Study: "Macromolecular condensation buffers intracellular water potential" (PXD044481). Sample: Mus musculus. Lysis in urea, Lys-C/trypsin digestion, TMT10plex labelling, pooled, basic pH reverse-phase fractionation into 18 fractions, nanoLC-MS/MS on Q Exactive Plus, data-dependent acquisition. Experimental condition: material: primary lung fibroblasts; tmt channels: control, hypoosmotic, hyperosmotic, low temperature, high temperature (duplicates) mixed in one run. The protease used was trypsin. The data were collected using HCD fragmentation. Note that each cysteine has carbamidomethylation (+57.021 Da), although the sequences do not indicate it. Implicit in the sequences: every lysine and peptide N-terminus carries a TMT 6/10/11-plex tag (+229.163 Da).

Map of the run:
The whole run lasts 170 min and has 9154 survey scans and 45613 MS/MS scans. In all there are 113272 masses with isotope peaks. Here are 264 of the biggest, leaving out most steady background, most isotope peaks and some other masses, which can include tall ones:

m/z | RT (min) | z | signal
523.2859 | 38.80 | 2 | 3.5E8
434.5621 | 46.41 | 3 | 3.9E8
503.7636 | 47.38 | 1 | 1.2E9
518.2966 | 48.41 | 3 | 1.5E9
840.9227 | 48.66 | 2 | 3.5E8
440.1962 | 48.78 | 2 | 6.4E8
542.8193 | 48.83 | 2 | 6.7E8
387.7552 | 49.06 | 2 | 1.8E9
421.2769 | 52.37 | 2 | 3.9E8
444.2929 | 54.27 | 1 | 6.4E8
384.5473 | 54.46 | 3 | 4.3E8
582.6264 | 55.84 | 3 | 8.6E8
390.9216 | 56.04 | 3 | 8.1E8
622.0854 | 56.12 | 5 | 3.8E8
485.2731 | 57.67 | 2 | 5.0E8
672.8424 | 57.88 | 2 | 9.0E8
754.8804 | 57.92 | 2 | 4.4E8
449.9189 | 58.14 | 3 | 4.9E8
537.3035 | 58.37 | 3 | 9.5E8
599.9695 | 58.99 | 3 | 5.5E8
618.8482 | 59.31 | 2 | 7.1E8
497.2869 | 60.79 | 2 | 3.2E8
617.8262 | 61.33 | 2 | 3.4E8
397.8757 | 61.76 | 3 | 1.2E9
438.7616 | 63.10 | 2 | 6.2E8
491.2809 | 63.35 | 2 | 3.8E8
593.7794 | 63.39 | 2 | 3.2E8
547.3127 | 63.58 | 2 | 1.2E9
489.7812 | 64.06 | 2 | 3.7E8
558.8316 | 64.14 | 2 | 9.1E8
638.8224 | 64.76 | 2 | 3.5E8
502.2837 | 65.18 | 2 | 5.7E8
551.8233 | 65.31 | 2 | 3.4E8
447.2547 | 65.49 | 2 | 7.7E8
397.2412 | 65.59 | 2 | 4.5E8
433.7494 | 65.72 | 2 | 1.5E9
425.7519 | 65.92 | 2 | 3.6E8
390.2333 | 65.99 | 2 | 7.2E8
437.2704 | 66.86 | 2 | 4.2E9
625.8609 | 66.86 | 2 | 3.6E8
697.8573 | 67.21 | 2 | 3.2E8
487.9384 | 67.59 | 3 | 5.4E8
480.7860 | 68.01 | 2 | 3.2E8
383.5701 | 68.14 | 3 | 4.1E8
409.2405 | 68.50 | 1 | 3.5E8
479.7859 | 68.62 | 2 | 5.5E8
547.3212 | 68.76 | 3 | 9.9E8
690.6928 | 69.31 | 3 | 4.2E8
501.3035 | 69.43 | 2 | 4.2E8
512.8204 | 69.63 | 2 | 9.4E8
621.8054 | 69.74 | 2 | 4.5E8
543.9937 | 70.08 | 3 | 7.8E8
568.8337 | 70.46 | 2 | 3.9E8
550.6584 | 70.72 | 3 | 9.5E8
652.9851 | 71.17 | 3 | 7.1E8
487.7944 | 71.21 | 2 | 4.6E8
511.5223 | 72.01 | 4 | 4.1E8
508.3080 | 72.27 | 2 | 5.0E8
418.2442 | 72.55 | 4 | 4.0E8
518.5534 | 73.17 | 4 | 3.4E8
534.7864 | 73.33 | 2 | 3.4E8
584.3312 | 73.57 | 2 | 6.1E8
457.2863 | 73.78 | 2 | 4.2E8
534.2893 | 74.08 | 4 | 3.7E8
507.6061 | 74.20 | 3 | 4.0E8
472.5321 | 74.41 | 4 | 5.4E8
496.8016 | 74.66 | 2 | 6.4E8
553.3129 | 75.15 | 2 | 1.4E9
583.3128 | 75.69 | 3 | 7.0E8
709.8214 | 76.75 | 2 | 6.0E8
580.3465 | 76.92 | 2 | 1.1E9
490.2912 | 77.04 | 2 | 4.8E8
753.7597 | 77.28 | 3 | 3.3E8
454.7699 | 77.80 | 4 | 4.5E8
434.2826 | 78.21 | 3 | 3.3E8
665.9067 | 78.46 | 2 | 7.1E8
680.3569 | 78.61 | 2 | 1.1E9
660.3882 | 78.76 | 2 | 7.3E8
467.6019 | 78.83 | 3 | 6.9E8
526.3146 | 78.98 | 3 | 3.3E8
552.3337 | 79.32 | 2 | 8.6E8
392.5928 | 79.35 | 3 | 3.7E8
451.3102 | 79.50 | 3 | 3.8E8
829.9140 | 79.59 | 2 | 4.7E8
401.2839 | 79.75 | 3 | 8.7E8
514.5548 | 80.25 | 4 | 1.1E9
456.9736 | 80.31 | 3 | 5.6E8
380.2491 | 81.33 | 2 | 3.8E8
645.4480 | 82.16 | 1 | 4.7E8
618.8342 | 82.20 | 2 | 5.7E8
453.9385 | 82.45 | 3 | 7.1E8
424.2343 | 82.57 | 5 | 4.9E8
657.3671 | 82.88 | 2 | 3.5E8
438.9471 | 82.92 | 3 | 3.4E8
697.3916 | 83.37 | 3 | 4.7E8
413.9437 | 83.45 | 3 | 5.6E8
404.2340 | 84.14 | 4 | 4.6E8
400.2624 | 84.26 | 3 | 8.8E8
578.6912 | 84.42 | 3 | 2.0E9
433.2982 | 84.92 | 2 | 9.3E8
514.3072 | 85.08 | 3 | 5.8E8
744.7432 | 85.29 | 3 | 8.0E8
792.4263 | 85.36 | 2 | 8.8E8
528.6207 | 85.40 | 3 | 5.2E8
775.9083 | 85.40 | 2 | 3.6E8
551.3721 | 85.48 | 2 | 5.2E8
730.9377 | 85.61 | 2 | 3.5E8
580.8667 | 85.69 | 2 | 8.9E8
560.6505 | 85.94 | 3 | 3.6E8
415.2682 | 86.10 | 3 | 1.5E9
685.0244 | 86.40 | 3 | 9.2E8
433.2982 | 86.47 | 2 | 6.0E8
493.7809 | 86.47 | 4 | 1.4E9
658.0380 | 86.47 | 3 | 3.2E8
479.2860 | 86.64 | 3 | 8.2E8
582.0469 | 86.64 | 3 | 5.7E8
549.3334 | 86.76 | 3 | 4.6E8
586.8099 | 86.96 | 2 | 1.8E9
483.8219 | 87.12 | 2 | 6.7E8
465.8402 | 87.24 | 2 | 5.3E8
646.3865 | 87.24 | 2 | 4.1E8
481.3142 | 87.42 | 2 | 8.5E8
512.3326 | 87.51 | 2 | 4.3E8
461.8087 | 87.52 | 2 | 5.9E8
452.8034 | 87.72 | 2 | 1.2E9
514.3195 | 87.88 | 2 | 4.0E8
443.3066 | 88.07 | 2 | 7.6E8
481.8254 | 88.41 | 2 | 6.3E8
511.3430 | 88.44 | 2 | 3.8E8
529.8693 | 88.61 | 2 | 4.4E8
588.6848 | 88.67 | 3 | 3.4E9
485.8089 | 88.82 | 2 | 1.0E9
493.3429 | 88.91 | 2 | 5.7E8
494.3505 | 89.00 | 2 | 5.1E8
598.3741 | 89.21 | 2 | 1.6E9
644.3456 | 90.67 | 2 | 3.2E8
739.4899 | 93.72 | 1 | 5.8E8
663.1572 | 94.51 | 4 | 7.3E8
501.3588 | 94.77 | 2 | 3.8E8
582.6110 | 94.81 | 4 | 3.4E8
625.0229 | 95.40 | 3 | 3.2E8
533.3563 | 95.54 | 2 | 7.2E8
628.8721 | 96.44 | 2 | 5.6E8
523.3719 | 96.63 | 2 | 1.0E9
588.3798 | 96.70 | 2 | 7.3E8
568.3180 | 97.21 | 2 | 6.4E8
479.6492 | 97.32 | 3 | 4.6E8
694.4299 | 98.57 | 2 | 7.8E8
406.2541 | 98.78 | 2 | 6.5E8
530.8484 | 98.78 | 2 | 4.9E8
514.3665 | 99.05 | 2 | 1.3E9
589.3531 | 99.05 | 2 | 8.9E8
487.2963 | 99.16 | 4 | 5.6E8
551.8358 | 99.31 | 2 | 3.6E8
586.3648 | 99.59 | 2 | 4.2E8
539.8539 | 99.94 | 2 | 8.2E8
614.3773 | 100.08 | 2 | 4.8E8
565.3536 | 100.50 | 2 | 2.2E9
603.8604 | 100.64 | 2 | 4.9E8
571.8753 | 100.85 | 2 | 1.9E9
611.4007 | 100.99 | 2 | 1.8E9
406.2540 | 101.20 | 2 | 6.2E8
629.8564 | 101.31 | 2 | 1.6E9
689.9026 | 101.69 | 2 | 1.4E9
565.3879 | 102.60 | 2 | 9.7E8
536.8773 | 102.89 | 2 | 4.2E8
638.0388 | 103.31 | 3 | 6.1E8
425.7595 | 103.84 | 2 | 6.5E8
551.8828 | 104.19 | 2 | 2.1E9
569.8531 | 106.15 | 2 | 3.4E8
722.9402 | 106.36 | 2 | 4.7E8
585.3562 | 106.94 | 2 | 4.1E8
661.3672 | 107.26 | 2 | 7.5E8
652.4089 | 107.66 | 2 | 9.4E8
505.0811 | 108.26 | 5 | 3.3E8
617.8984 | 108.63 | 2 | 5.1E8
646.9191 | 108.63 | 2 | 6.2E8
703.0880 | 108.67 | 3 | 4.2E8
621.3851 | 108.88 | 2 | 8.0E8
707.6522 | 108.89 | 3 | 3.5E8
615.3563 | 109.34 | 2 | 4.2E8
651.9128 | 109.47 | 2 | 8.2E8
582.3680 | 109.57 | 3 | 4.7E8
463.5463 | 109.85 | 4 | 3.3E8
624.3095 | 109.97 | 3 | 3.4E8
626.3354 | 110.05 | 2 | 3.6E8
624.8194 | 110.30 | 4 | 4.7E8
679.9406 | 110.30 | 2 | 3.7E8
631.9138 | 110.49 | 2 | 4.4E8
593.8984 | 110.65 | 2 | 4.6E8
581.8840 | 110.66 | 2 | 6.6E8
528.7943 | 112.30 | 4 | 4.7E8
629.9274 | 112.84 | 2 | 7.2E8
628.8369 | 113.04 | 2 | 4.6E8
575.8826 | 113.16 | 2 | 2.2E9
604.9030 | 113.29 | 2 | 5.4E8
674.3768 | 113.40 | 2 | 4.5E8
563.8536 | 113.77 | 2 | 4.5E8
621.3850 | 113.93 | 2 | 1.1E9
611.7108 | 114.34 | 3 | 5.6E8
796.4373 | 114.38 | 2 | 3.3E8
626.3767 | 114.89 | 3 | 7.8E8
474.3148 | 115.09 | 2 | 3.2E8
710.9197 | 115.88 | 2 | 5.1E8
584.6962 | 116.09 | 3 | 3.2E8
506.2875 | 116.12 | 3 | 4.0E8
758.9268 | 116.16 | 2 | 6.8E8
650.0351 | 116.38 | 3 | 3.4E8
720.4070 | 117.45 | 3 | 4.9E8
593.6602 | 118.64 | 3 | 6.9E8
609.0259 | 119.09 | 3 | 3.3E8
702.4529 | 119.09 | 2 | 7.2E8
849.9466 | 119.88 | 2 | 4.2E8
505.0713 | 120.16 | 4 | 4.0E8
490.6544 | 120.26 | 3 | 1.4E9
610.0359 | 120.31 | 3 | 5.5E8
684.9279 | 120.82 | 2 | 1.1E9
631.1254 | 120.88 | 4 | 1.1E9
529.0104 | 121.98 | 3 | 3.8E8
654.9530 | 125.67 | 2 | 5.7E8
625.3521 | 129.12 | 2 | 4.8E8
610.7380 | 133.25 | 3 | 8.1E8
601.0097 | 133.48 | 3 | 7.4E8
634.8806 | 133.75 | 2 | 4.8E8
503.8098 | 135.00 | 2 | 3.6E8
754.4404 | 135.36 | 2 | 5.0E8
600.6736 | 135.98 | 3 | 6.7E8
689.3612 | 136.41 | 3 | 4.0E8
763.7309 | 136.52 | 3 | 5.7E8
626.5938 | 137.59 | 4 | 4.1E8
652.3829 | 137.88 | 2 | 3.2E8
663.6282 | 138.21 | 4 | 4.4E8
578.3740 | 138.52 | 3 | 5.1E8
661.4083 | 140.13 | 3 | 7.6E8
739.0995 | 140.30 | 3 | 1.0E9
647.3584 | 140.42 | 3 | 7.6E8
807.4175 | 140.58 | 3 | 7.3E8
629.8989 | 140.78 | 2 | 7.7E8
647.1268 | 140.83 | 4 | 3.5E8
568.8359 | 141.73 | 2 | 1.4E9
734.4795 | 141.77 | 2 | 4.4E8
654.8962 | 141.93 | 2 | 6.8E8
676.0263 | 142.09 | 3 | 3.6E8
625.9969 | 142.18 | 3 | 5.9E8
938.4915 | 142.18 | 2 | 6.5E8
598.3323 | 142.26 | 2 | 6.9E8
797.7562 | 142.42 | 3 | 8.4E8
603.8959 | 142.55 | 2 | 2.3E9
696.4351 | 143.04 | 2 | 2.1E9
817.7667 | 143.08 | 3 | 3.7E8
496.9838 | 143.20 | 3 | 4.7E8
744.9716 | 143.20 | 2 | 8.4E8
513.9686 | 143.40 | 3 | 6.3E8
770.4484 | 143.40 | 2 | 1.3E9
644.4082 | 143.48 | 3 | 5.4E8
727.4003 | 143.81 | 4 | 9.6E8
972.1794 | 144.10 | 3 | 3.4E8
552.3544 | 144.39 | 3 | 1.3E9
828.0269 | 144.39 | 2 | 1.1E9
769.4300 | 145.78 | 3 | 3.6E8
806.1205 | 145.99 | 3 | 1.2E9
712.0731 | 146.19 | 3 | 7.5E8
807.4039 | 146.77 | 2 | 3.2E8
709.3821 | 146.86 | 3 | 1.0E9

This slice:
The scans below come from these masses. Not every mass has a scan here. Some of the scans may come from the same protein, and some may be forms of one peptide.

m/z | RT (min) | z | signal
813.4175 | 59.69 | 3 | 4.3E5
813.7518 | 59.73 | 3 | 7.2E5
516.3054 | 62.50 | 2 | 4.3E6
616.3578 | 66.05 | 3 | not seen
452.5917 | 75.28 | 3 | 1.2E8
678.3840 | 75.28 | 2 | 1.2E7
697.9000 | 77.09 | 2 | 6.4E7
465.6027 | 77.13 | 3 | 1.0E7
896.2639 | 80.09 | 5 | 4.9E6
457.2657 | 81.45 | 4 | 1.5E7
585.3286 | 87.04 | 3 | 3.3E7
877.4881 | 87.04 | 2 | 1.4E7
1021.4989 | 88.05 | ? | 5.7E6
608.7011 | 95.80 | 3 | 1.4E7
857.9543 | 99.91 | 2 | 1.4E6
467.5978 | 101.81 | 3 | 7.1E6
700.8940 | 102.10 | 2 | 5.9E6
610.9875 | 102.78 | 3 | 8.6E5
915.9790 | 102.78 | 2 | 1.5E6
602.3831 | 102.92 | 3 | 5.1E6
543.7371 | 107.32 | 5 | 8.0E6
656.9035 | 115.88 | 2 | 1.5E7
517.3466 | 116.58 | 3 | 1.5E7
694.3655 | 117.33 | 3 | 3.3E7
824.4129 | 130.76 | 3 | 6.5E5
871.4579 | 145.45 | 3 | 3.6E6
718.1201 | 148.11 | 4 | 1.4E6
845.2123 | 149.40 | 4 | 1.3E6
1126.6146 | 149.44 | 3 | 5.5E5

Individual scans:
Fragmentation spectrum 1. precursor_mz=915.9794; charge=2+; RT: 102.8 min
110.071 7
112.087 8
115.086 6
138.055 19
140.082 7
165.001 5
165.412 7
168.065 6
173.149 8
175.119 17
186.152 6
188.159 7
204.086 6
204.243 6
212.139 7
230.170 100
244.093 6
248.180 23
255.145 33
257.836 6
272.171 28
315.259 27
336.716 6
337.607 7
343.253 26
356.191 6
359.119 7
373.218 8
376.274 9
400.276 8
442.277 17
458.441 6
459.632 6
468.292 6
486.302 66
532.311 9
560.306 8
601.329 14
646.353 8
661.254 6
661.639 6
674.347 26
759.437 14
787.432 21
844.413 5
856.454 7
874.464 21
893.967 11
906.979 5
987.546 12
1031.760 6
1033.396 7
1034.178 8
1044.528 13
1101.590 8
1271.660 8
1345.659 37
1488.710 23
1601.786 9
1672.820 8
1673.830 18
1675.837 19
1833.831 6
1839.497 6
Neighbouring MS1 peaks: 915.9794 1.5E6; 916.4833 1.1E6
Proposed peptides: {"LGCNISINEDITPR": "99%"}
Protein: AMSH-like protease (Stambpl1, Q76N33)
Matched peaks:
175.119	y1+
272.171	y2+
373.218	y3+
486.302	y4+
601.329	y5+
844.413	y7+
1044.528	y9+
1271.660	y11+
1488.710	y13+
343.253	b1+
400.276	b2+
560.306	b3+
674.347	b4+
787.432	b5+
874.464	b6+
987.546	b7+
1101.590	b8+
1345.659	b10+
255.145	y2-NH3+
356.191	y3-NH3+
468.292	y4-H2O+
856.454	b6-H2O+
315.259	a1+
532.311	a3+
646.353	a4+
759.437	a5+
906.979	p-H2O++
244.093	internal NE
359.119	internal NED
112.087	R-NH3 immonium
230.170	whole tag

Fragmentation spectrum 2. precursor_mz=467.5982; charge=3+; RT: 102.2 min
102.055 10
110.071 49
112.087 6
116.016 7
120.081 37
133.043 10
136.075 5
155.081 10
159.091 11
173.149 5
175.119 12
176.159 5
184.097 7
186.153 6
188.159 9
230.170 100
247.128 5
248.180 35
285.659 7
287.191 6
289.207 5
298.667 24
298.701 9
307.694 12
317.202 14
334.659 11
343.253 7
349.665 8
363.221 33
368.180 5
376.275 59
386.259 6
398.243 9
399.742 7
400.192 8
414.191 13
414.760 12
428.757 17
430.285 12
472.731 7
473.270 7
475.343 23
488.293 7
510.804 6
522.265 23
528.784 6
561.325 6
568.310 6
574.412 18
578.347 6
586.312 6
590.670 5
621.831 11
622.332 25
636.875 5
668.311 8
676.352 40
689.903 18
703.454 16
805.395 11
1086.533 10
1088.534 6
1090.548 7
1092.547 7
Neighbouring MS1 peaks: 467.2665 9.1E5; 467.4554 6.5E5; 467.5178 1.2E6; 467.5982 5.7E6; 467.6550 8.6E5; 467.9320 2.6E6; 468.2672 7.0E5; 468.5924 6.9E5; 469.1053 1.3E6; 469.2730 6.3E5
Proposed peptides: {"SLMDEVVK, carrying a sodium ion in place of a proton (+21.982 Da) at an undetermined site": "90%"}
Protein: Phosphoglycerate kinase 1 (Pgk1, P09411)
Matched peaks:
376.275	y1+
475.343	y2+
574.412	y3+
363.221	y4++
317.202	b1+
430.285	b2+
561.325	b3+
676.352	b4+
289.207	a1+
230.170	whole tag

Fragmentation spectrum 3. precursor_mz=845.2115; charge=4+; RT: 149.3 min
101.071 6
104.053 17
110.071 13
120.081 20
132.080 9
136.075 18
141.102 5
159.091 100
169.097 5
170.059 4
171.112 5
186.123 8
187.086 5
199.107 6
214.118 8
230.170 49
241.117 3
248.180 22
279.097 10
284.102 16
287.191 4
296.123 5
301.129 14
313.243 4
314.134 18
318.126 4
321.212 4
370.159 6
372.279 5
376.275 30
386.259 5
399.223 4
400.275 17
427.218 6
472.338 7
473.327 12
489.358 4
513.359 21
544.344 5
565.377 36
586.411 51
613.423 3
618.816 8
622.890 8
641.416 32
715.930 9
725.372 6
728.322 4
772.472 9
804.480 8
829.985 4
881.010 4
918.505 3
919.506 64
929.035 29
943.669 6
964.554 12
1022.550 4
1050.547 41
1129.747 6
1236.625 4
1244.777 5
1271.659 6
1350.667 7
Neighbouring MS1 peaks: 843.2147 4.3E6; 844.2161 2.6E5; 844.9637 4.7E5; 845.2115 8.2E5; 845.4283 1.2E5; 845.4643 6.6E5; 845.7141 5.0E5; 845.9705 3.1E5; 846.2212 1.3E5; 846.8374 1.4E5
Proposed peptides: {"GILQYDMWNVAPTDLWDWKPLK selected as M+1": "99%"}
Protein: Ribonucleoside-diphosphate reductase large subunit (Rrm1, P07742)
Matched peaks:
376.275	y1+
489.358	y2+
586.411	y3+
943.669	y4+
472.338	y4++
1129.747	y5+
565.377	y5++
1244.777	y6+
622.890	y6++
715.930	y7++
772.472	y8++
829.985	y9++
929.035	y11++
964.554	y12++
287.191	b1+
400.275	b2+
513.359	b3+
641.416	b4+
804.480	b5+
919.506	b6+
1050.547	b7+
1236.625	b8+
1350.667	b9+
372.279	a2+
613.423	a4+
1022.550	a7+
141.102	internal AP-CO
169.097	internal AP
171.112	internal VA
186.123	internal NV-CO
199.107	internal PT
214.118	internal NV
279.097	internal YD
296.123	internal PTD-H2O
301.129	internal WN
314.134	internal PTD
318.126	internal MW
427.218	internal PTDL
544.344	internal WK
728.322	internal PTDLWD
101.071	Q immonium
104.053	M immonium
136.075	Y immonium
159.091	W immonium
230.170	whole tag

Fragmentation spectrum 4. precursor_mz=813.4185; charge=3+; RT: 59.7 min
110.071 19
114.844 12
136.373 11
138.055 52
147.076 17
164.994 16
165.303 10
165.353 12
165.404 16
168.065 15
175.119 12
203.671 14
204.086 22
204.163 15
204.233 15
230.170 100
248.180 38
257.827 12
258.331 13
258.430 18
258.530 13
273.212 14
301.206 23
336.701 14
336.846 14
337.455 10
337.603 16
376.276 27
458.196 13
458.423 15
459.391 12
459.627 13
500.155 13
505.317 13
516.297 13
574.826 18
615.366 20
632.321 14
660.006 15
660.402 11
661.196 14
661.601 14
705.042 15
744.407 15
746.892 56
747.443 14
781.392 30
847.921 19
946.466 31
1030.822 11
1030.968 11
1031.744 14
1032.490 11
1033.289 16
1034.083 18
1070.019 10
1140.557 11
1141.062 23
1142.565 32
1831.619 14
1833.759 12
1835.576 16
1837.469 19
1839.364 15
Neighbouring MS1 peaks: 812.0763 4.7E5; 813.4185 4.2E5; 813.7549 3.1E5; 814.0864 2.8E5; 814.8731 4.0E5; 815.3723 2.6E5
Proposed peptides: {"AGGTVESDGSAESTGRLEEK": "90%"}
Protein: Trinucleotide repeat-containing gene 6A protein (Tnrc6a, Q3UHK8)
Matched peaks:
376.276	y1+
505.317	y2+
747.443	y4+
574.826	y8++
746.892	y12++
847.921	y14++
301.206	b1+
516.297	b4+
615.366	b5+
744.407	b6+
946.466	b8+
1032.490	y18-NH3++
273.212	a1+
230.170	whole tag

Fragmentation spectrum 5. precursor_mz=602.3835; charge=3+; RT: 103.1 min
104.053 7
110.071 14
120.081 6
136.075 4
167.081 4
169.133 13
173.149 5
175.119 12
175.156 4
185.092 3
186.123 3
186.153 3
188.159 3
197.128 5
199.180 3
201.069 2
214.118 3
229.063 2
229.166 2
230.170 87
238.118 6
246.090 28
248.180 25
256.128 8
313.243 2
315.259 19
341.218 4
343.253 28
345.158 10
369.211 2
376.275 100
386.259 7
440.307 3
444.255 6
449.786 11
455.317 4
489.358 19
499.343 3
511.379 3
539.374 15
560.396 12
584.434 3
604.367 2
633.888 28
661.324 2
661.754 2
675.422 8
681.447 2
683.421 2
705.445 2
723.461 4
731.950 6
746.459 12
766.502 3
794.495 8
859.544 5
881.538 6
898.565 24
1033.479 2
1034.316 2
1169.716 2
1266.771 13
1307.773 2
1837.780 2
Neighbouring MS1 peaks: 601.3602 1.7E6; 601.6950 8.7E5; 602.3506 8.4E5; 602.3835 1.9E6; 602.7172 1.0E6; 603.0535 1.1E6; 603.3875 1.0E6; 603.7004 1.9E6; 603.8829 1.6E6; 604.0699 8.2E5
Proposed peptides: {"LPVPSAIPKPATR": "99%"}
Protein: Proline/serine-rich coiled-coil protein 1 (Psrc1, Q9D0P7)
Matched peaks:
175.119	y1+
444.255	y4+
898.565	y6+
449.786	y6++
1169.716	y9+
1266.771	y10+
633.888	y10++
683.421	y11++
731.950	y12++
343.253	b1+
440.307	b2+
539.374	b3+
723.461	b5+
794.495	b6+
681.447	b9++
214.118	y4-NH3++
881.538	y6-NH3+
705.445	b5-H2O+
315.259	a1+
511.379	a3+
766.502	a6+
238.118	internal PSA-H2O
256.128	internal PSA
369.211	internal PSAI
230.170	whole tag

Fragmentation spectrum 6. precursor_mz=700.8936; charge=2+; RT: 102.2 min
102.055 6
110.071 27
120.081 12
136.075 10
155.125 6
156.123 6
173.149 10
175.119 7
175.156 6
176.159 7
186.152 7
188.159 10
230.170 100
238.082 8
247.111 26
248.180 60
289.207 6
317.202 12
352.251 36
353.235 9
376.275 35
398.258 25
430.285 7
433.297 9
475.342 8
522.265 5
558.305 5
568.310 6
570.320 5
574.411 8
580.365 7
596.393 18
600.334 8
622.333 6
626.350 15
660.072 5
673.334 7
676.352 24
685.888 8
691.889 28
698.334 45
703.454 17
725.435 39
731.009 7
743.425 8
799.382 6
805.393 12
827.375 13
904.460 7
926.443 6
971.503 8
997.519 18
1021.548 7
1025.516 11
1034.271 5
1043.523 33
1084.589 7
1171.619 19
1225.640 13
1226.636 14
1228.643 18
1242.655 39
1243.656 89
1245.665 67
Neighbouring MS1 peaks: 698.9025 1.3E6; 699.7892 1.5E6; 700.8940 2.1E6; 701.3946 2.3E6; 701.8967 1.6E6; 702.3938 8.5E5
The same neutral mass as scan 2, at another charge and at about the same time. A modification may sit on another residue here, which would move the fragments between the two sites. The peaks in common include that scan's b1+, b2+, y1+, y2+ and y3+.
Proposed peptides: {"SLMDEVVK + a sodium ion in place of a proton (+21.982 Da) (site open)": "90%"}
Protein: Phosphoglycerate kinase 1 (Pgk1, P09411)
Matched peaks:
376.275	y1+
475.342	y2+
574.411	y3+
703.454	y4+
971.503	y6+
1084.589	y7+
317.202	b1+
430.285	b2+
698.334	b4+
827.375	b5+
926.443	b6+
1025.516	b7+
289.207	a1+
799.382	a5+
997.519	a7+
691.889	p-H2O++
102.055	E immonium
230.170	whole tag

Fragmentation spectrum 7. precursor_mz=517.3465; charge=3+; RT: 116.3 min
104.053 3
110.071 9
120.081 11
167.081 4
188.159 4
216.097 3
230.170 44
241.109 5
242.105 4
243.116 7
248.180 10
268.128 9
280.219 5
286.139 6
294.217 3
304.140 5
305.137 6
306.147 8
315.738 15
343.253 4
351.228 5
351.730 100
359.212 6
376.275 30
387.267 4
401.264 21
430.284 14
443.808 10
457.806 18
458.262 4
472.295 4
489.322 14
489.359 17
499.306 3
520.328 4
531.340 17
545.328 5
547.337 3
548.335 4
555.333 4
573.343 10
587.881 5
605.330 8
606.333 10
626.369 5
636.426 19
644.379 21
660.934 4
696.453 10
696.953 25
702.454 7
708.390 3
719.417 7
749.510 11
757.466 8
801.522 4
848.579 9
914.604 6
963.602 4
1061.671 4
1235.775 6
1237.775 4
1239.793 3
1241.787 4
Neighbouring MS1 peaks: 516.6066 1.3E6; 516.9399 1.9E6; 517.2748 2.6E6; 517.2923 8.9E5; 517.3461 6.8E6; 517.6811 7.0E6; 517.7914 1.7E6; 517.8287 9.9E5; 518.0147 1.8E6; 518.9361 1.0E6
Proposed peptides: {"KDVLFLK": "75%", "KDVIFLK": "25%"}
Mass alone cannot separate the I and L versions.
Protein: Phosphoglycerate kinase 1 (Pgk1, P09411) (or a close relative)
Matched peaks, taking the likeliest candidate:
376.275	y1+
489.359	y2+
636.426	y3+
749.510	y4+
848.579	y5+
963.602	y6+
294.217	b1++
702.454	b2+
351.730	b2++
801.522	b3+
401.264	b3++
914.604	b4+
457.806	b4++
1061.671	b5+
531.340	b5++
587.881	b6++
120.081	F immonium
230.170	whole tag

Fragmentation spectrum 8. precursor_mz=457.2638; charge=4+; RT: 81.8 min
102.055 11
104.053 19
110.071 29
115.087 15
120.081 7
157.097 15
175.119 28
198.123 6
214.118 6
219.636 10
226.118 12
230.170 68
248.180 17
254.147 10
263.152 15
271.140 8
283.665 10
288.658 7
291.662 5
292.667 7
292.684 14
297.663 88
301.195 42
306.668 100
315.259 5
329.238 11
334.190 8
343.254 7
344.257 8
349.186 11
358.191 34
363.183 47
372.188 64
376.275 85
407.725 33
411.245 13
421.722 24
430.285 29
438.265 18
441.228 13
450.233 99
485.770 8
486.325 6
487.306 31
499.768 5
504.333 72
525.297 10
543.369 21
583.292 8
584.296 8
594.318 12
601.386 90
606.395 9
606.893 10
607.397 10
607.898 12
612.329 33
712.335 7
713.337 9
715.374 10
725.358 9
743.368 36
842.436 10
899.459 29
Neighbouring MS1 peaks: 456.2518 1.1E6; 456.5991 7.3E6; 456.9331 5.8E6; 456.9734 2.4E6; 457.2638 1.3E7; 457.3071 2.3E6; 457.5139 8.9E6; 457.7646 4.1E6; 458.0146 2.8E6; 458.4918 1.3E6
Proposed peptides: {"AHSSMVGVNLPQK": "99%"}
Protein: Phosphoglycerate kinase 1 (Pgk1, P09411)
Matched peaks:
376.275	y1+
504.333	y2+
601.386	y3+
301.195	y3++
438.265	b2+
219.636	b2++
525.297	b3+
263.152	b3++
612.329	b4+
306.668	b4++
743.368	b5+
372.188	b5++
842.436	b6+
421.722	b6++
899.459	b7+
450.233	b7++
499.768	b8++
486.325	y2-H2O+
487.306	y2-NH3+
292.684	y3-NH3++
254.147	b3-H2O++
594.318	b4-H2O+
297.663	b4-H2O++
725.358	b5-H2O+
363.183	b5-H2O++
441.228	b7-H2O++
715.374	a5+
157.097	internal VG
198.123	internal PQ-CO
214.118	internal VN
226.118	internal PQ
271.140	internal GVN
104.053	M immonium
110.071	H immonium
230.170	whole tag
Probably mixed in: VTLLEGDHVR (3+), giving y1+ 175.119, y3+ 411.245, b2+ 430.285, b3+ 543.369, y5+ 583.292, y6+ 712.335

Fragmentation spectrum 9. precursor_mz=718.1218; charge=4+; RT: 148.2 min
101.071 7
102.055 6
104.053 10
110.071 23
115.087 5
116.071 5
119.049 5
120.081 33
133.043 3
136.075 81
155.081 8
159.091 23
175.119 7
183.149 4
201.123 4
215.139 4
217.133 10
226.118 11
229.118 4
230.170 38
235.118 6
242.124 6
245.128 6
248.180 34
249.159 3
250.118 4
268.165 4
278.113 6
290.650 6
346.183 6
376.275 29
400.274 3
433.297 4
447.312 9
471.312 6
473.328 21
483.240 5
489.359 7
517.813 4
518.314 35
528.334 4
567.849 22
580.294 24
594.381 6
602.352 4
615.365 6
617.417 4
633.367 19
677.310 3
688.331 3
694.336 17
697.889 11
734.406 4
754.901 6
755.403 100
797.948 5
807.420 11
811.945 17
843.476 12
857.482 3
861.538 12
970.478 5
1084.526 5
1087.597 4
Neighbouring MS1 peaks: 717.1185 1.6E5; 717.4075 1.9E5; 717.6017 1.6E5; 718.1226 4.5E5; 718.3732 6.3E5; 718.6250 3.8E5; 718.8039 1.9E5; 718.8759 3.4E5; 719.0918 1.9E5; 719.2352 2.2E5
Proposed peptides: {"KVFSDVMEDLYNYINPHNGR": "99%"}
Protein: Ribonucleoside-diphosphate reductase large subunit (Rrm1, P07742)
Matched peaks:
175.119	y1+
346.183	y3+
483.240	y4+
242.124	y4++
580.294	y5+
290.650	y5++
694.336	y6+
807.420	y7+
970.478	y8+
1084.526	y9+
518.314	b5++
567.849	b6++
633.367	b7++
697.889	b8++
755.403	b9++
811.945	b10++
677.310	y6-NH3+
201.123	internal DL-CO
229.118	internal DL
235.118	internal PH
250.118	internal YN-CO
278.113	internal YN
102.055	E immonium
104.053	M immonium
110.071	H immonium
120.081	F immonium
136.075	Y immonium
230.170	whole tag

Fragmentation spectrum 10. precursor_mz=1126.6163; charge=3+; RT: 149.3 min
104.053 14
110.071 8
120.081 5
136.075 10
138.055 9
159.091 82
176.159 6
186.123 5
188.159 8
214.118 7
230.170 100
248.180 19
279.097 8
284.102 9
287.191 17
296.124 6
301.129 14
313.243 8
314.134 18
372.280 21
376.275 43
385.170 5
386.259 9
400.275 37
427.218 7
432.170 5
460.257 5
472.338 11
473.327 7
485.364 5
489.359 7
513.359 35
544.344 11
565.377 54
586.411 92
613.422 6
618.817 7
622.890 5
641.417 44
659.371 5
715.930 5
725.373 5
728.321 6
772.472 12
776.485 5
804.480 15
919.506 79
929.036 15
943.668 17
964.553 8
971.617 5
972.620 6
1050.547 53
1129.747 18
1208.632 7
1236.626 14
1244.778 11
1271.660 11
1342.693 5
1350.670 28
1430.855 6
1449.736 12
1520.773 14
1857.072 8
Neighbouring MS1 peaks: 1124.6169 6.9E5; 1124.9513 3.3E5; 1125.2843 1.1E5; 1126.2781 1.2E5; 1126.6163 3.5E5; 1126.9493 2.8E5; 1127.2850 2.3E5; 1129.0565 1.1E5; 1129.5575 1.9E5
Proposed peptides: {"GILQYDMWNVAPTDLWDWKPLK selected as M+1": "99%"}
Protein: Ribonucleoside-diphosphate reductase large subunit (Rrm1, P07742)
Matched peaks:
376.275	y1+
489.359	y2+
586.411	y3+
943.668	y4+
472.338	y4++
1129.747	y5+
565.377	y5++
1244.778	y6+
622.890	y6++
1430.855	y7+
715.930	y7++
772.472	y8++
1857.072	y11+
929.036	y11++
964.553	y12++
287.191	b1+
400.275	b2+
513.359	b3+
641.417	b4+
804.480	b5+
919.506	b6+
1050.547	b7+
1236.626	b8+
1350.670	b9+
1449.736	b10+
1520.773	b11+
372.280	a2+
485.364	a3+
613.422	a4+
776.485	a5+
1208.632	a8+
186.123	internal NV-CO
214.118	internal NV
279.097	internal YD
296.124	internal PTD-H2O
301.129	internal WN
314.134	internal PTD
385.170	internal APTD
427.218	internal PTDL
432.170	internal MWN
544.344	internal WK
659.371	internal DWK
728.321	internal PTDLWD
104.053	M immonium
136.075	Y immonium
159.091	W immonium
230.170	whole tag

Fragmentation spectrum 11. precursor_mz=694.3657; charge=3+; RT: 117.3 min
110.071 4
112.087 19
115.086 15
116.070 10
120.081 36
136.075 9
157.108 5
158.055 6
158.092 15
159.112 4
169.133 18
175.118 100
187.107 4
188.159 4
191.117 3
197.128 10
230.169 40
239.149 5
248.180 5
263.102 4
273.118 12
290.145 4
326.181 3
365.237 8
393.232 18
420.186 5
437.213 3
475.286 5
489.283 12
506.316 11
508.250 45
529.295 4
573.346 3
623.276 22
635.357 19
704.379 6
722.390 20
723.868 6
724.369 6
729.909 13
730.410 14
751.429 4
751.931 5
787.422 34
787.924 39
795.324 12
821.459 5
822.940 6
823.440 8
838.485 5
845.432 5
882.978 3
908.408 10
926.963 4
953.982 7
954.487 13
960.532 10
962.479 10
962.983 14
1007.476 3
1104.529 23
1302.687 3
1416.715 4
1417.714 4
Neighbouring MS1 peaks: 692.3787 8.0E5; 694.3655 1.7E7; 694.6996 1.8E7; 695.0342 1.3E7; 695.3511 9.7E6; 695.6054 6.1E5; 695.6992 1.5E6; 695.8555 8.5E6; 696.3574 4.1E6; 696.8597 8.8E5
Proposed peptides: {"YLESVRPVLGDDAFDR": "99%"}
Protein: Palmitoyl thioesterase CPT1C (Cpt1c, Q8BGD5)
Matched peaks:
175.118	y1+
290.145	y2+
437.213	y3+
508.250	y4+
623.276	y5+
795.324	y7+
908.408	y8+
1007.476	y9+
1104.529	y10+
723.868	y13++
393.232	b1+
506.316	b2+
635.357	b3+
722.390	b4+
821.459	b5+
489.283	b6++
729.909	b11++
787.422	b12++
822.940	b13++
953.982	b15++
157.108	y1-H2O+
158.092	y1-NH3+
273.118	y2-NH3+
420.186	y3-NH3+
704.379	b4-H2O+
960.532	b6-NH3+
529.295	b7-NH3++
365.237	a1+
159.112	internal SV-CO
169.133	internal PV-CO
187.107	internal SV
197.128	internal PV
263.102	internal FD
112.087	R-NH3 immonium
120.081	F immonium
136.075	Y immonium
230.169	whole tag
724.369	y13++ iso1
730.410	b11++ iso1
787.924	b12++ iso1
823.440	b13++ iso1
954.487	b15++ iso1

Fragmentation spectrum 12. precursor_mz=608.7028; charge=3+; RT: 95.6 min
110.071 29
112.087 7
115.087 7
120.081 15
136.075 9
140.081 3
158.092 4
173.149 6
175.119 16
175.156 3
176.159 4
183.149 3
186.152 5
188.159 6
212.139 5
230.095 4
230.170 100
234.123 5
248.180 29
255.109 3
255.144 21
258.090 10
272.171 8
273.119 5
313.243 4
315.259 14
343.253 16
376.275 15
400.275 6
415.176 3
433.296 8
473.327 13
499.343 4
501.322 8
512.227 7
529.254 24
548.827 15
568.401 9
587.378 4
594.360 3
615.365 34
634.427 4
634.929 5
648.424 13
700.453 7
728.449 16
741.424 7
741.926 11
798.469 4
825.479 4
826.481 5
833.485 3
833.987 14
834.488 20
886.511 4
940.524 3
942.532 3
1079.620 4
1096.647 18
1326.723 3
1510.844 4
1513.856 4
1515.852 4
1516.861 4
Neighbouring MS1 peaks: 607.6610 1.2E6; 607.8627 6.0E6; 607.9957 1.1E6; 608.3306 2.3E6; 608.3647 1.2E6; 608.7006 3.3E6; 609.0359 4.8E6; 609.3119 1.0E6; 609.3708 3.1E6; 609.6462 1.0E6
Proposed peptides: {"IGTNLPLKPCPR": "99%"}
Protein: Mitochondrial fission regulator 1-like (Mtfr1l, Q9CWE0)
Matched peaks:
175.119	y1+
272.171	y2+
529.254	y4+
886.511	y5+
1096.647	y7+
548.827	y7++
741.424	y11++
343.253	b1+
400.275	b2+
501.322	b3+
615.365	b4+
728.449	b5+
648.424	b8++
158.092	y1-NH3+
255.144	y2-NH3+
415.176	y3-NH3+
512.227	y4-NH3+
1079.620	y7-NH3+
315.259	a1+
473.327	a3+
700.453	a5+
255.109	internal GTN-H2O
273.119	internal GTN
568.401	internal PLK
825.479	internal PLKPC
112.087	R-NH3 immonium
230.170	whole tag
741.926	y11++ iso1

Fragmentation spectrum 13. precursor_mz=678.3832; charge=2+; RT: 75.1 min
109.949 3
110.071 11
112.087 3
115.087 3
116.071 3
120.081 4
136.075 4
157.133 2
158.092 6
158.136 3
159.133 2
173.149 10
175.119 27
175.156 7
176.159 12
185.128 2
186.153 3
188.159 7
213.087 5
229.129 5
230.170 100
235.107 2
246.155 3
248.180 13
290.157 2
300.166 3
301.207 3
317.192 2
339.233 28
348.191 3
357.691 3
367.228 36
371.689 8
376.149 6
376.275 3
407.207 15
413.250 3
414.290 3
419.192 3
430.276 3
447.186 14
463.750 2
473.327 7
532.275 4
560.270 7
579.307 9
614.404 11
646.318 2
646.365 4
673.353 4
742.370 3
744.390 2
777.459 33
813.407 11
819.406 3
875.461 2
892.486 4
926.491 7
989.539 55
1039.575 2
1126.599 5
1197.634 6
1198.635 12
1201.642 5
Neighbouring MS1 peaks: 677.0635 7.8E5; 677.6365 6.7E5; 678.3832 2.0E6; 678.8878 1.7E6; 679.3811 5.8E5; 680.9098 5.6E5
Proposed peptides: {"HPDYAILAAR": "99%"}
Protein: Ribonucleoside-diphosphate reductase large subunit (Rrm1, P07742)
Matched peaks:
175.119	y1+
246.155	y2+
317.192	y3+
430.276	y4+
777.459	y7+
892.486	y8+
989.539	y9+
367.228	b1+
579.307	b3+
742.370	b4+
813.407	b5+
407.207	b5++
926.491	b6+
463.750	b6++
1039.575	b7+
158.092	y1-NH3+
229.129	y2-NH3+
300.166	y3-NH3+
413.250	y4-NH3+
875.461	y8-NH3+
339.233	a1+
157.133	internal AI-CO
185.128	internal AI
213.087	internal PD
235.107	internal YA
348.191	internal YAI
376.149	internal PDY
447.186	internal PDYA
560.270	internal PDYAI
673.353	internal PDYAIL
110.071	H immonium
112.087	R-NH3 immonium
136.075	Y immonium
230.170	whole tag

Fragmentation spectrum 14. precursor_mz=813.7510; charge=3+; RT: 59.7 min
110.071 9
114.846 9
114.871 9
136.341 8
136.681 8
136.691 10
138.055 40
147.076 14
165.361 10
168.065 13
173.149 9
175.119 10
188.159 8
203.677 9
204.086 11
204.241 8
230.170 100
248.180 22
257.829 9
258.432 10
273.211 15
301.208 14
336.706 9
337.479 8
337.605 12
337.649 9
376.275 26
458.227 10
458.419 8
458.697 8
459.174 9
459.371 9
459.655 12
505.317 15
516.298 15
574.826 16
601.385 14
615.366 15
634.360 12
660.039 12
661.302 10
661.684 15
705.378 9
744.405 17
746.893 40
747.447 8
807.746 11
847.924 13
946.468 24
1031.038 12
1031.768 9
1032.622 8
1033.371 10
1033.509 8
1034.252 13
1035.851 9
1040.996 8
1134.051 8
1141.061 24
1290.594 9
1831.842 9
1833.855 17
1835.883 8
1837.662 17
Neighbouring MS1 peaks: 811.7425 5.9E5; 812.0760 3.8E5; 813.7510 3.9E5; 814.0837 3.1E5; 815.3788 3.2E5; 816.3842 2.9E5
Proposed peptides: {"AGGTVESDGSAESTGRLEEK selected as M+1": "99%"}
Protein: Trinucleotide repeat-containing gene 6A protein (Tnrc6a, Q3UHK8)
Matched peaks:
376.275	y1+
505.317	y2+
634.360	y3+
747.447	y4+
574.826	y8++
746.893	y12++
847.924	y14++
301.208	b1+
516.298	b4+
615.366	b5+
744.405	b6+
946.468	b8+
1290.594	b12+
273.211	a1+
807.746	p-NH3+++
230.170	whole tag

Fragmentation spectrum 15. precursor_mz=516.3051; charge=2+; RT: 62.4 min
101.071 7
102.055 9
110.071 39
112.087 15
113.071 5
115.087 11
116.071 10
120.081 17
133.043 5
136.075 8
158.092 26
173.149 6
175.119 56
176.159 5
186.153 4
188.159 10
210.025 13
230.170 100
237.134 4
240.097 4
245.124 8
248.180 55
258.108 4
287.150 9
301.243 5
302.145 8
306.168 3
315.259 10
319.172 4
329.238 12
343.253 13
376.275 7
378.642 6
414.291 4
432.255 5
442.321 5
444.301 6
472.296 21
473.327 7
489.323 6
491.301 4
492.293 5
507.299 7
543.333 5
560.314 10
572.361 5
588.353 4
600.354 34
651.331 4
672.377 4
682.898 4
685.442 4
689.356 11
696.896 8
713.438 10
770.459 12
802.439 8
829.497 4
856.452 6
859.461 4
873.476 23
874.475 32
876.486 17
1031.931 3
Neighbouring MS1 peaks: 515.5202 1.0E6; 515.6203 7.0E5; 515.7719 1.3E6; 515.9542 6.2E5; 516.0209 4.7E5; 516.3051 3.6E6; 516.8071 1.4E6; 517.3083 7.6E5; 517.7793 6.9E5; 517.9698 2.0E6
Proposed peptides: {"LEQLGSR": "99%"}
Protein: Alpha-1,2-mannosyltransferase ALG9 (Alg9, Q8VDI9)
Matched peaks:
175.119	y1+
319.172	y3+
432.255	y4+
560.314	y5+
689.356	y6+
343.253	b1+
472.296	b2+
600.354	b3+
713.438	b4+
770.459	b5+
158.092	y1-NH3+
245.124	y2-NH3+
302.145	y3-NH3+
315.259	a1+
444.301	a2+
572.361	a3+
685.442	a4+
507.299	p-H2O++
101.071	Q immonium
102.055	E immonium
112.087	R-NH3 immonium
230.170	whole tag

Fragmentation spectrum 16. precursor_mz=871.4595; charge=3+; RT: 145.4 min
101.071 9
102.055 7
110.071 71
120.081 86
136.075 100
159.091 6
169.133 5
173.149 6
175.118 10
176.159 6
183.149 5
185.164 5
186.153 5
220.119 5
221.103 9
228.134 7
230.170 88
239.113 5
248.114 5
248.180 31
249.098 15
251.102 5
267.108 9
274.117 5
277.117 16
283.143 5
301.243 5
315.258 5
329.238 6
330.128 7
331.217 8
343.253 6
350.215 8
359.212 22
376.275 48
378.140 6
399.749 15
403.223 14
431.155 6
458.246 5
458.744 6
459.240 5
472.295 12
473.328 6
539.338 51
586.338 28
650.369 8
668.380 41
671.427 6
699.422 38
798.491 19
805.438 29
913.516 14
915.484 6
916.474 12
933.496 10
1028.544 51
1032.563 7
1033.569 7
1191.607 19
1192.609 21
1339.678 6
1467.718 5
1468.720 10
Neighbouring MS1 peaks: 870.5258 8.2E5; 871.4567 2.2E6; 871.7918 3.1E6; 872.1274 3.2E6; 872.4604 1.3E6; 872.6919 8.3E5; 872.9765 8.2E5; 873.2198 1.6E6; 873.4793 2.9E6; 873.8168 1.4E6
Proposed peptides: {"EINLVDDYFELVQHEYK": "99%"}
Protein: Tumor necrosis factor alpha-induced protein 3 (Tnfaip3, Q60769)
Matched peaks:
376.275	y1+
539.338	y2+
668.380	y3+
805.438	y4+
403.223	y4++
933.496	y5+
1032.563	y6+
359.212	b1+
472.295	b2+
586.338	b3+
699.422	b4+
798.491	b5+
913.516	b6+
1028.544	b7+
1191.607	b8+
1467.718	b10+
650.369	y3-H2O+
915.484	y5-H2O+
916.474	y5-NH3+
458.246	y5-H2O++
331.217	a1+
671.427	a4+
228.134	internal IN
239.113	internal HE-CO
249.098	internal HE-H2O
267.108	internal HE
277.117	internal FE
330.128	internal VDD
101.071	Q immonium
102.055	E immonium
110.071	H immonium
120.081	F immonium
136.075	Y immonium
230.170	whole tag
458.744	y5-H2O++ iso1
1033.569	y6+ iso1
1192.609	b8+ iso1

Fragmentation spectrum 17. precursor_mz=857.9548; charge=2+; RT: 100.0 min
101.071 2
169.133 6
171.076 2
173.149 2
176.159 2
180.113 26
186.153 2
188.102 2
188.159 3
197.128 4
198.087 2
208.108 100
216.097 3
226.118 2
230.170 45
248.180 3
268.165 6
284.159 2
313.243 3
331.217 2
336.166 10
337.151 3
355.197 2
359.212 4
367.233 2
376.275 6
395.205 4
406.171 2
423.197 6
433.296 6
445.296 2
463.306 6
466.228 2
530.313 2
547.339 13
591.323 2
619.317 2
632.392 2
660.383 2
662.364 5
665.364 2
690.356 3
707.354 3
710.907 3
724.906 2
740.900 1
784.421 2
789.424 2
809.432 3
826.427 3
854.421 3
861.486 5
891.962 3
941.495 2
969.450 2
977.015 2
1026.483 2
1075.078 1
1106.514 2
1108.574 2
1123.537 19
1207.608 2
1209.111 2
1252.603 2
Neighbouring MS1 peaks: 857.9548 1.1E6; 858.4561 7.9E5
Proposed peptides: {"EFGSGFPVSDSK": "90%"}
Protein: Lysine-specific demethylase 5C (Kdm5c, P41230)
Matched peaks:
376.275	y1+
463.306	y2+
665.364	y4+
861.486	y6+
359.212	b1+
707.354	b5+
854.421	b6+
1252.603	b10+
445.296	y2-H2O+
331.217	a1+
826.427	a6+
230.170	whole tag

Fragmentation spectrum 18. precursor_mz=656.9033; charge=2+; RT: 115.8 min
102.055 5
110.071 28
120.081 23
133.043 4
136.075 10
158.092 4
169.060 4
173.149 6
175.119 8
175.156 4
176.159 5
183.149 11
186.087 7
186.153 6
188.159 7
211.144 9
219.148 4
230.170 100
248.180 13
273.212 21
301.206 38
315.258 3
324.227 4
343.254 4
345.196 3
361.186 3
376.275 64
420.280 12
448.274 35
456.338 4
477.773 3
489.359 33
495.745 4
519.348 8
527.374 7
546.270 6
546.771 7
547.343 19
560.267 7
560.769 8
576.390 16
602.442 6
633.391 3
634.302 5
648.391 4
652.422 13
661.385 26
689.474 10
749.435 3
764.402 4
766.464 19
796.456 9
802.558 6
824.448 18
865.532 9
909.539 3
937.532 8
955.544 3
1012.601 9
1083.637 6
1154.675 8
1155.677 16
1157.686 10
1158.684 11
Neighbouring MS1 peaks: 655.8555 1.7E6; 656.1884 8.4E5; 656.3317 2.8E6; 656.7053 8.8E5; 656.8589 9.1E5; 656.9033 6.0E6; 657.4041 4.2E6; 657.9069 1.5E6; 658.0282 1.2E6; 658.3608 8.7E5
Proposed peptides: {"AFVNYLK": "99%"}
Protein: Mediator of RNA polymerase II transcription subunit 31 (Med31, Q9CXU1)
Matched peaks:
376.275	y1+
489.359	y2+
652.422	y3+
766.464	y4+
865.532	y5+
1012.601	y6+
301.206	b1+
448.274	b2+
547.343	b3+
661.385	b4+
824.448	b5+
937.532	b6+
749.435	y4-NH3+
273.212	a1+
420.280	a2+
519.348	a3+
633.391	a4+
796.456	a5+
909.539	a6+
648.391	p-NH3++
361.186	internal FVN
120.081	F immonium
136.075	Y immonium
230.170	whole tag

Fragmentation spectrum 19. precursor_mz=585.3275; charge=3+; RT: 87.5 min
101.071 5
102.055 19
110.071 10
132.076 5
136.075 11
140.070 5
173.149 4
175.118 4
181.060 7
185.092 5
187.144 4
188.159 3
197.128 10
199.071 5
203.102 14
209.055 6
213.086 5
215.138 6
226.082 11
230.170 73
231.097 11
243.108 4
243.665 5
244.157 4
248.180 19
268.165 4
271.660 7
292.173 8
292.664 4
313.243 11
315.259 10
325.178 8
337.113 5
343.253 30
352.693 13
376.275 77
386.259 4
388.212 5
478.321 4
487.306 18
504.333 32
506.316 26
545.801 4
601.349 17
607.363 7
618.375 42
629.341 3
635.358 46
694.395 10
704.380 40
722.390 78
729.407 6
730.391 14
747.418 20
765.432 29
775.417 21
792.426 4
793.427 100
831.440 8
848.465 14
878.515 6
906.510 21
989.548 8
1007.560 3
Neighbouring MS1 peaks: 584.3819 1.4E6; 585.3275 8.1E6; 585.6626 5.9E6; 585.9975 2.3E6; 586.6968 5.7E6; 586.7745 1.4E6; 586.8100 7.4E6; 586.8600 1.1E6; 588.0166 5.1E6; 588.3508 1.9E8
Proposed peptides: {"LYESALTENQK": "99%"}
Protein: Protein phosphatase 1 regulatory subunit 12B (Ppp1r12b, Q8BG95)
Matched peaks:
376.275	y1+
504.333	y2+
618.375	y3+
747.418	y4+
848.465	y5+
343.253	b1+
506.316	b2+
635.358	b3+
722.390	b4+
793.427	b5+
906.510	b6+
1007.560	b7+
487.306	y2-NH3+
244.157	y2-NH3++
601.349	y3-NH3+
729.407	y4-H2O+
730.391	y4-NH3+
831.440	y5-NH3+
704.380	b4-H2O+
775.417	b5-H2O+
989.548	b7-H2O+
315.259	a1+
478.321	a2+
607.363	a3+
694.395	a4+
765.432	a5+
878.515	a6+
187.144	internal LT-CO
197.128	internal LT-H2O
203.102	internal TE-CO
213.086	internal TE-H2O
215.138	internal LT
231.097	internal TE
243.108	internal NQ
101.071	Q immonium
102.055	E immonium
136.075	Y immonium
230.170	whole tag

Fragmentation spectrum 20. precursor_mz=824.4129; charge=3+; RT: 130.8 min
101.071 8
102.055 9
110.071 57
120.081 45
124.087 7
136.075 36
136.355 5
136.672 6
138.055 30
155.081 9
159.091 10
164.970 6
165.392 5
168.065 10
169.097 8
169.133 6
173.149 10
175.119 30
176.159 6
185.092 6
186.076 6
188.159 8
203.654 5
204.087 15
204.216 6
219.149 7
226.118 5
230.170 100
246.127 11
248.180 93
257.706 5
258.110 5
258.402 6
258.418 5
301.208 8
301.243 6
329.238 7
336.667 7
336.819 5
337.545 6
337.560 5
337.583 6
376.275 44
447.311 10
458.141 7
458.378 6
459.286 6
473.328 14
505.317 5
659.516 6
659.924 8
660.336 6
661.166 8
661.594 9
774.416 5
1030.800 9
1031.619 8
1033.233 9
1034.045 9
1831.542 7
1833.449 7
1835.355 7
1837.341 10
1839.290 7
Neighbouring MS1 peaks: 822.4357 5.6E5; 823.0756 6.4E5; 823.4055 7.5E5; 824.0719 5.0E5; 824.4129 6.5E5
Proposed peptides: not identified

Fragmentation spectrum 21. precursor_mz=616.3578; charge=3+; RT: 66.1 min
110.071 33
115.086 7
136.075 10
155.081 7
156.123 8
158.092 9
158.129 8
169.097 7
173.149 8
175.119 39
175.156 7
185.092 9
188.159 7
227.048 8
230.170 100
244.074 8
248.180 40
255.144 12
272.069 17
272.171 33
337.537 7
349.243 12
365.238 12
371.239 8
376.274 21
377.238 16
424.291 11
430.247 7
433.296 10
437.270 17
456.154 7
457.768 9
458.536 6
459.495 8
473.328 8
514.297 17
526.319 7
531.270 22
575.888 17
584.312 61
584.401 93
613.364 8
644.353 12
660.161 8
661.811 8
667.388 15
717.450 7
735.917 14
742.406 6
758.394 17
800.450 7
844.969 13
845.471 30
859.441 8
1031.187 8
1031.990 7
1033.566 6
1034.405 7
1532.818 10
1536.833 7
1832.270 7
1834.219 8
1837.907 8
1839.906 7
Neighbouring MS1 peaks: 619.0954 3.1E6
Proposed peptides: {"FHVEEEGKGK": "99%"}
Protein: Phosphoglycerate kinase 1 (Pgk1, P09411) (or a close relative)
Matched peaks:
376.274	y1+
433.296	y2+
424.291	y4++
667.388	y8++
735.917	y9++
377.238	b1+
514.297	b2+
613.364	b3+
742.406	b4+
349.243	a1+
110.071	H immonium
230.170	whole tag

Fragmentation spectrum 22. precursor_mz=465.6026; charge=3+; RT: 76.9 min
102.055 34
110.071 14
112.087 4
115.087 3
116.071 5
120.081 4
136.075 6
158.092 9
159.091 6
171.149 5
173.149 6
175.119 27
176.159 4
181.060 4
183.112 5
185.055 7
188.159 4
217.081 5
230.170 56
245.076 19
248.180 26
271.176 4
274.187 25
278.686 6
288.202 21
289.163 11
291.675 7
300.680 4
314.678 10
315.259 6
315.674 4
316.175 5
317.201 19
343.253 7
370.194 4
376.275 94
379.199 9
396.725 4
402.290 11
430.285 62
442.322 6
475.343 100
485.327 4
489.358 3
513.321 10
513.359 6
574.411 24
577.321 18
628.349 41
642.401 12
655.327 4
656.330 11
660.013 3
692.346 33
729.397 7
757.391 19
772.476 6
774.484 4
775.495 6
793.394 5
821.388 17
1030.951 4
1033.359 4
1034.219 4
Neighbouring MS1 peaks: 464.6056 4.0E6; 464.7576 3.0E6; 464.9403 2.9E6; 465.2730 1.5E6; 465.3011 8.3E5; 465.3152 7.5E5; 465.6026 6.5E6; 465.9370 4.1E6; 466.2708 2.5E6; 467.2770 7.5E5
Compared with scan 6, the neutral mass is about 5.99 Da lighter. Recurring here: scan 6's b1+, b2+, y1+, y2+ and y3+. Moved by the same mass: scan 6's b4+ to 692.346, b5+ to 821.388.
Proposed peptides: {"SLM(+15.99)DEVVK": "99%"}
Protein: Phosphoglycerate kinase 1 (Pgk1, P09411)
Matched peaks:
376.275	y1+
475.343	y2+
574.411	y3+
317.201	b1+
430.285	b2+
577.321	b3+
692.346	b4+
821.388	b5+
513.321	b3-CH4SO+
628.349	b4-CH4SO+
757.391	b5-CH4SO+
402.290	a2+
793.394	a5+
217.081	internal DE-CO
245.076	internal DE
102.055	E immonium
230.170	whole tag

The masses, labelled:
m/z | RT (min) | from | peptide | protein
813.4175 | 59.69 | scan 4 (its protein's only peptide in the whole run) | AGGTVESDGSAESTGRLEEK | Tnrc6a (rests on one peptide)
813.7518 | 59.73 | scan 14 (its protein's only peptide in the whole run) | AGGTVESDGSAESTGRLEEK selected as M+1 | Tnrc6a (rests on one peptide)
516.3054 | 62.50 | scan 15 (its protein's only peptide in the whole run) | LEQLGSR | Alg9 (rests on one peptide)
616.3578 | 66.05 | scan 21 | FHVEEEGKGK | Pgk1 (or a close relative)
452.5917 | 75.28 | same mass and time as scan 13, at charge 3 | HPDYAILAAR | Rrm1
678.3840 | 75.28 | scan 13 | HPDYAILAAR | Rrm1
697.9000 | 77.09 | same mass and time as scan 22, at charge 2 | SLM(+15.99)DEVVK | Pgk1
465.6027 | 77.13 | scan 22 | SLM(+15.99)DEVVK | Pgk1
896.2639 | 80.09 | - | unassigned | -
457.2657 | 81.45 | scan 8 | AHSSMVGVNLPQK | Pgk1
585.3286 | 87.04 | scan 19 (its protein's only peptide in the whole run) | LYESALTENQK | Ppp1r12b (rests on one peptide)
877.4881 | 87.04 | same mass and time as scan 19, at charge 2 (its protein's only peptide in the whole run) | LYESALTENQK | Ppp1r12b (rests on one peptide)
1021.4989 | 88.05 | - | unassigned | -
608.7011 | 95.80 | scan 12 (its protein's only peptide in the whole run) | IGTNLPLKPCPR | Mtfr1l (rests on one peptide)
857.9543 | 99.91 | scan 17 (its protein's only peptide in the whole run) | EFGSGFPVSDSK | Kdm5c (rests on one peptide)
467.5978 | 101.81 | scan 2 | SLMDEVVK with a sodium ion in place of a proton (+21.982 Da); the site is not settled | Pgk1
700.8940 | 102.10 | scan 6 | SLMDEVVK and a sodium ion in place of a proton (+21.982 Da), position not fixed by the fragments | Pgk1
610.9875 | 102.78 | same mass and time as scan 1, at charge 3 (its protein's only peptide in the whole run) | LGCNISINEDITPR | Stambpl1 (rests on one peptide)
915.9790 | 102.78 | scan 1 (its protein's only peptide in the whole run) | LGCNISINEDITPR | Stambpl1 (rests on one peptide)
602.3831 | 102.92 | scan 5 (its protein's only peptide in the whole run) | LPVPSAIPKPATR | Psrc1 (rests on one peptide)
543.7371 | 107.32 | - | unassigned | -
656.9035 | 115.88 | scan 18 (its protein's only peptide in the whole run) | AFVNYLK | Med31 (rests on one peptide)
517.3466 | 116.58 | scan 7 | KDVLFLK (I or L uncertain) | Pgk1 (or a close relative)
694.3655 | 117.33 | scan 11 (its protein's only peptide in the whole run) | YLESVRPVLGDDAFDR | Cpt1c (rests on one peptide)
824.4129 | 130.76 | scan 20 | unassigned | -
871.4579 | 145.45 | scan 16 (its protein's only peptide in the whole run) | EINLVDDYFELVQHEYK | Tnfaip3 (rests on one peptide)
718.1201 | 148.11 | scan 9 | KVFSDVMEDLYNYINPHNGR | Rrm1
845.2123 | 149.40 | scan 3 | GILQYDMWNVAPTDLWDWKPLK selected as M+1 | Rrm1
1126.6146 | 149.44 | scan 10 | GILQYDMWNVAPTDLWDWKPLK selected as M+1 | Rrm1

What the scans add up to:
- Scans 2, 6, 7, 8, 21 and 22: 4 peptides of Phosphoglycerate kinase 1 (Pgk1, P09411). These scans cover residues 91-97, 124-133, 172-184 and 354-361 of its 417 residues. 2 of the peptides could also come from a close relative.
- Scans 3, 9, 10 and 13: 3 peptides of Ribonucleoside-diphosphate reductase large subunit (Rrm1, P07742). These scans cover residues 71-80, 92-111 and 564-585 of its 792 residues.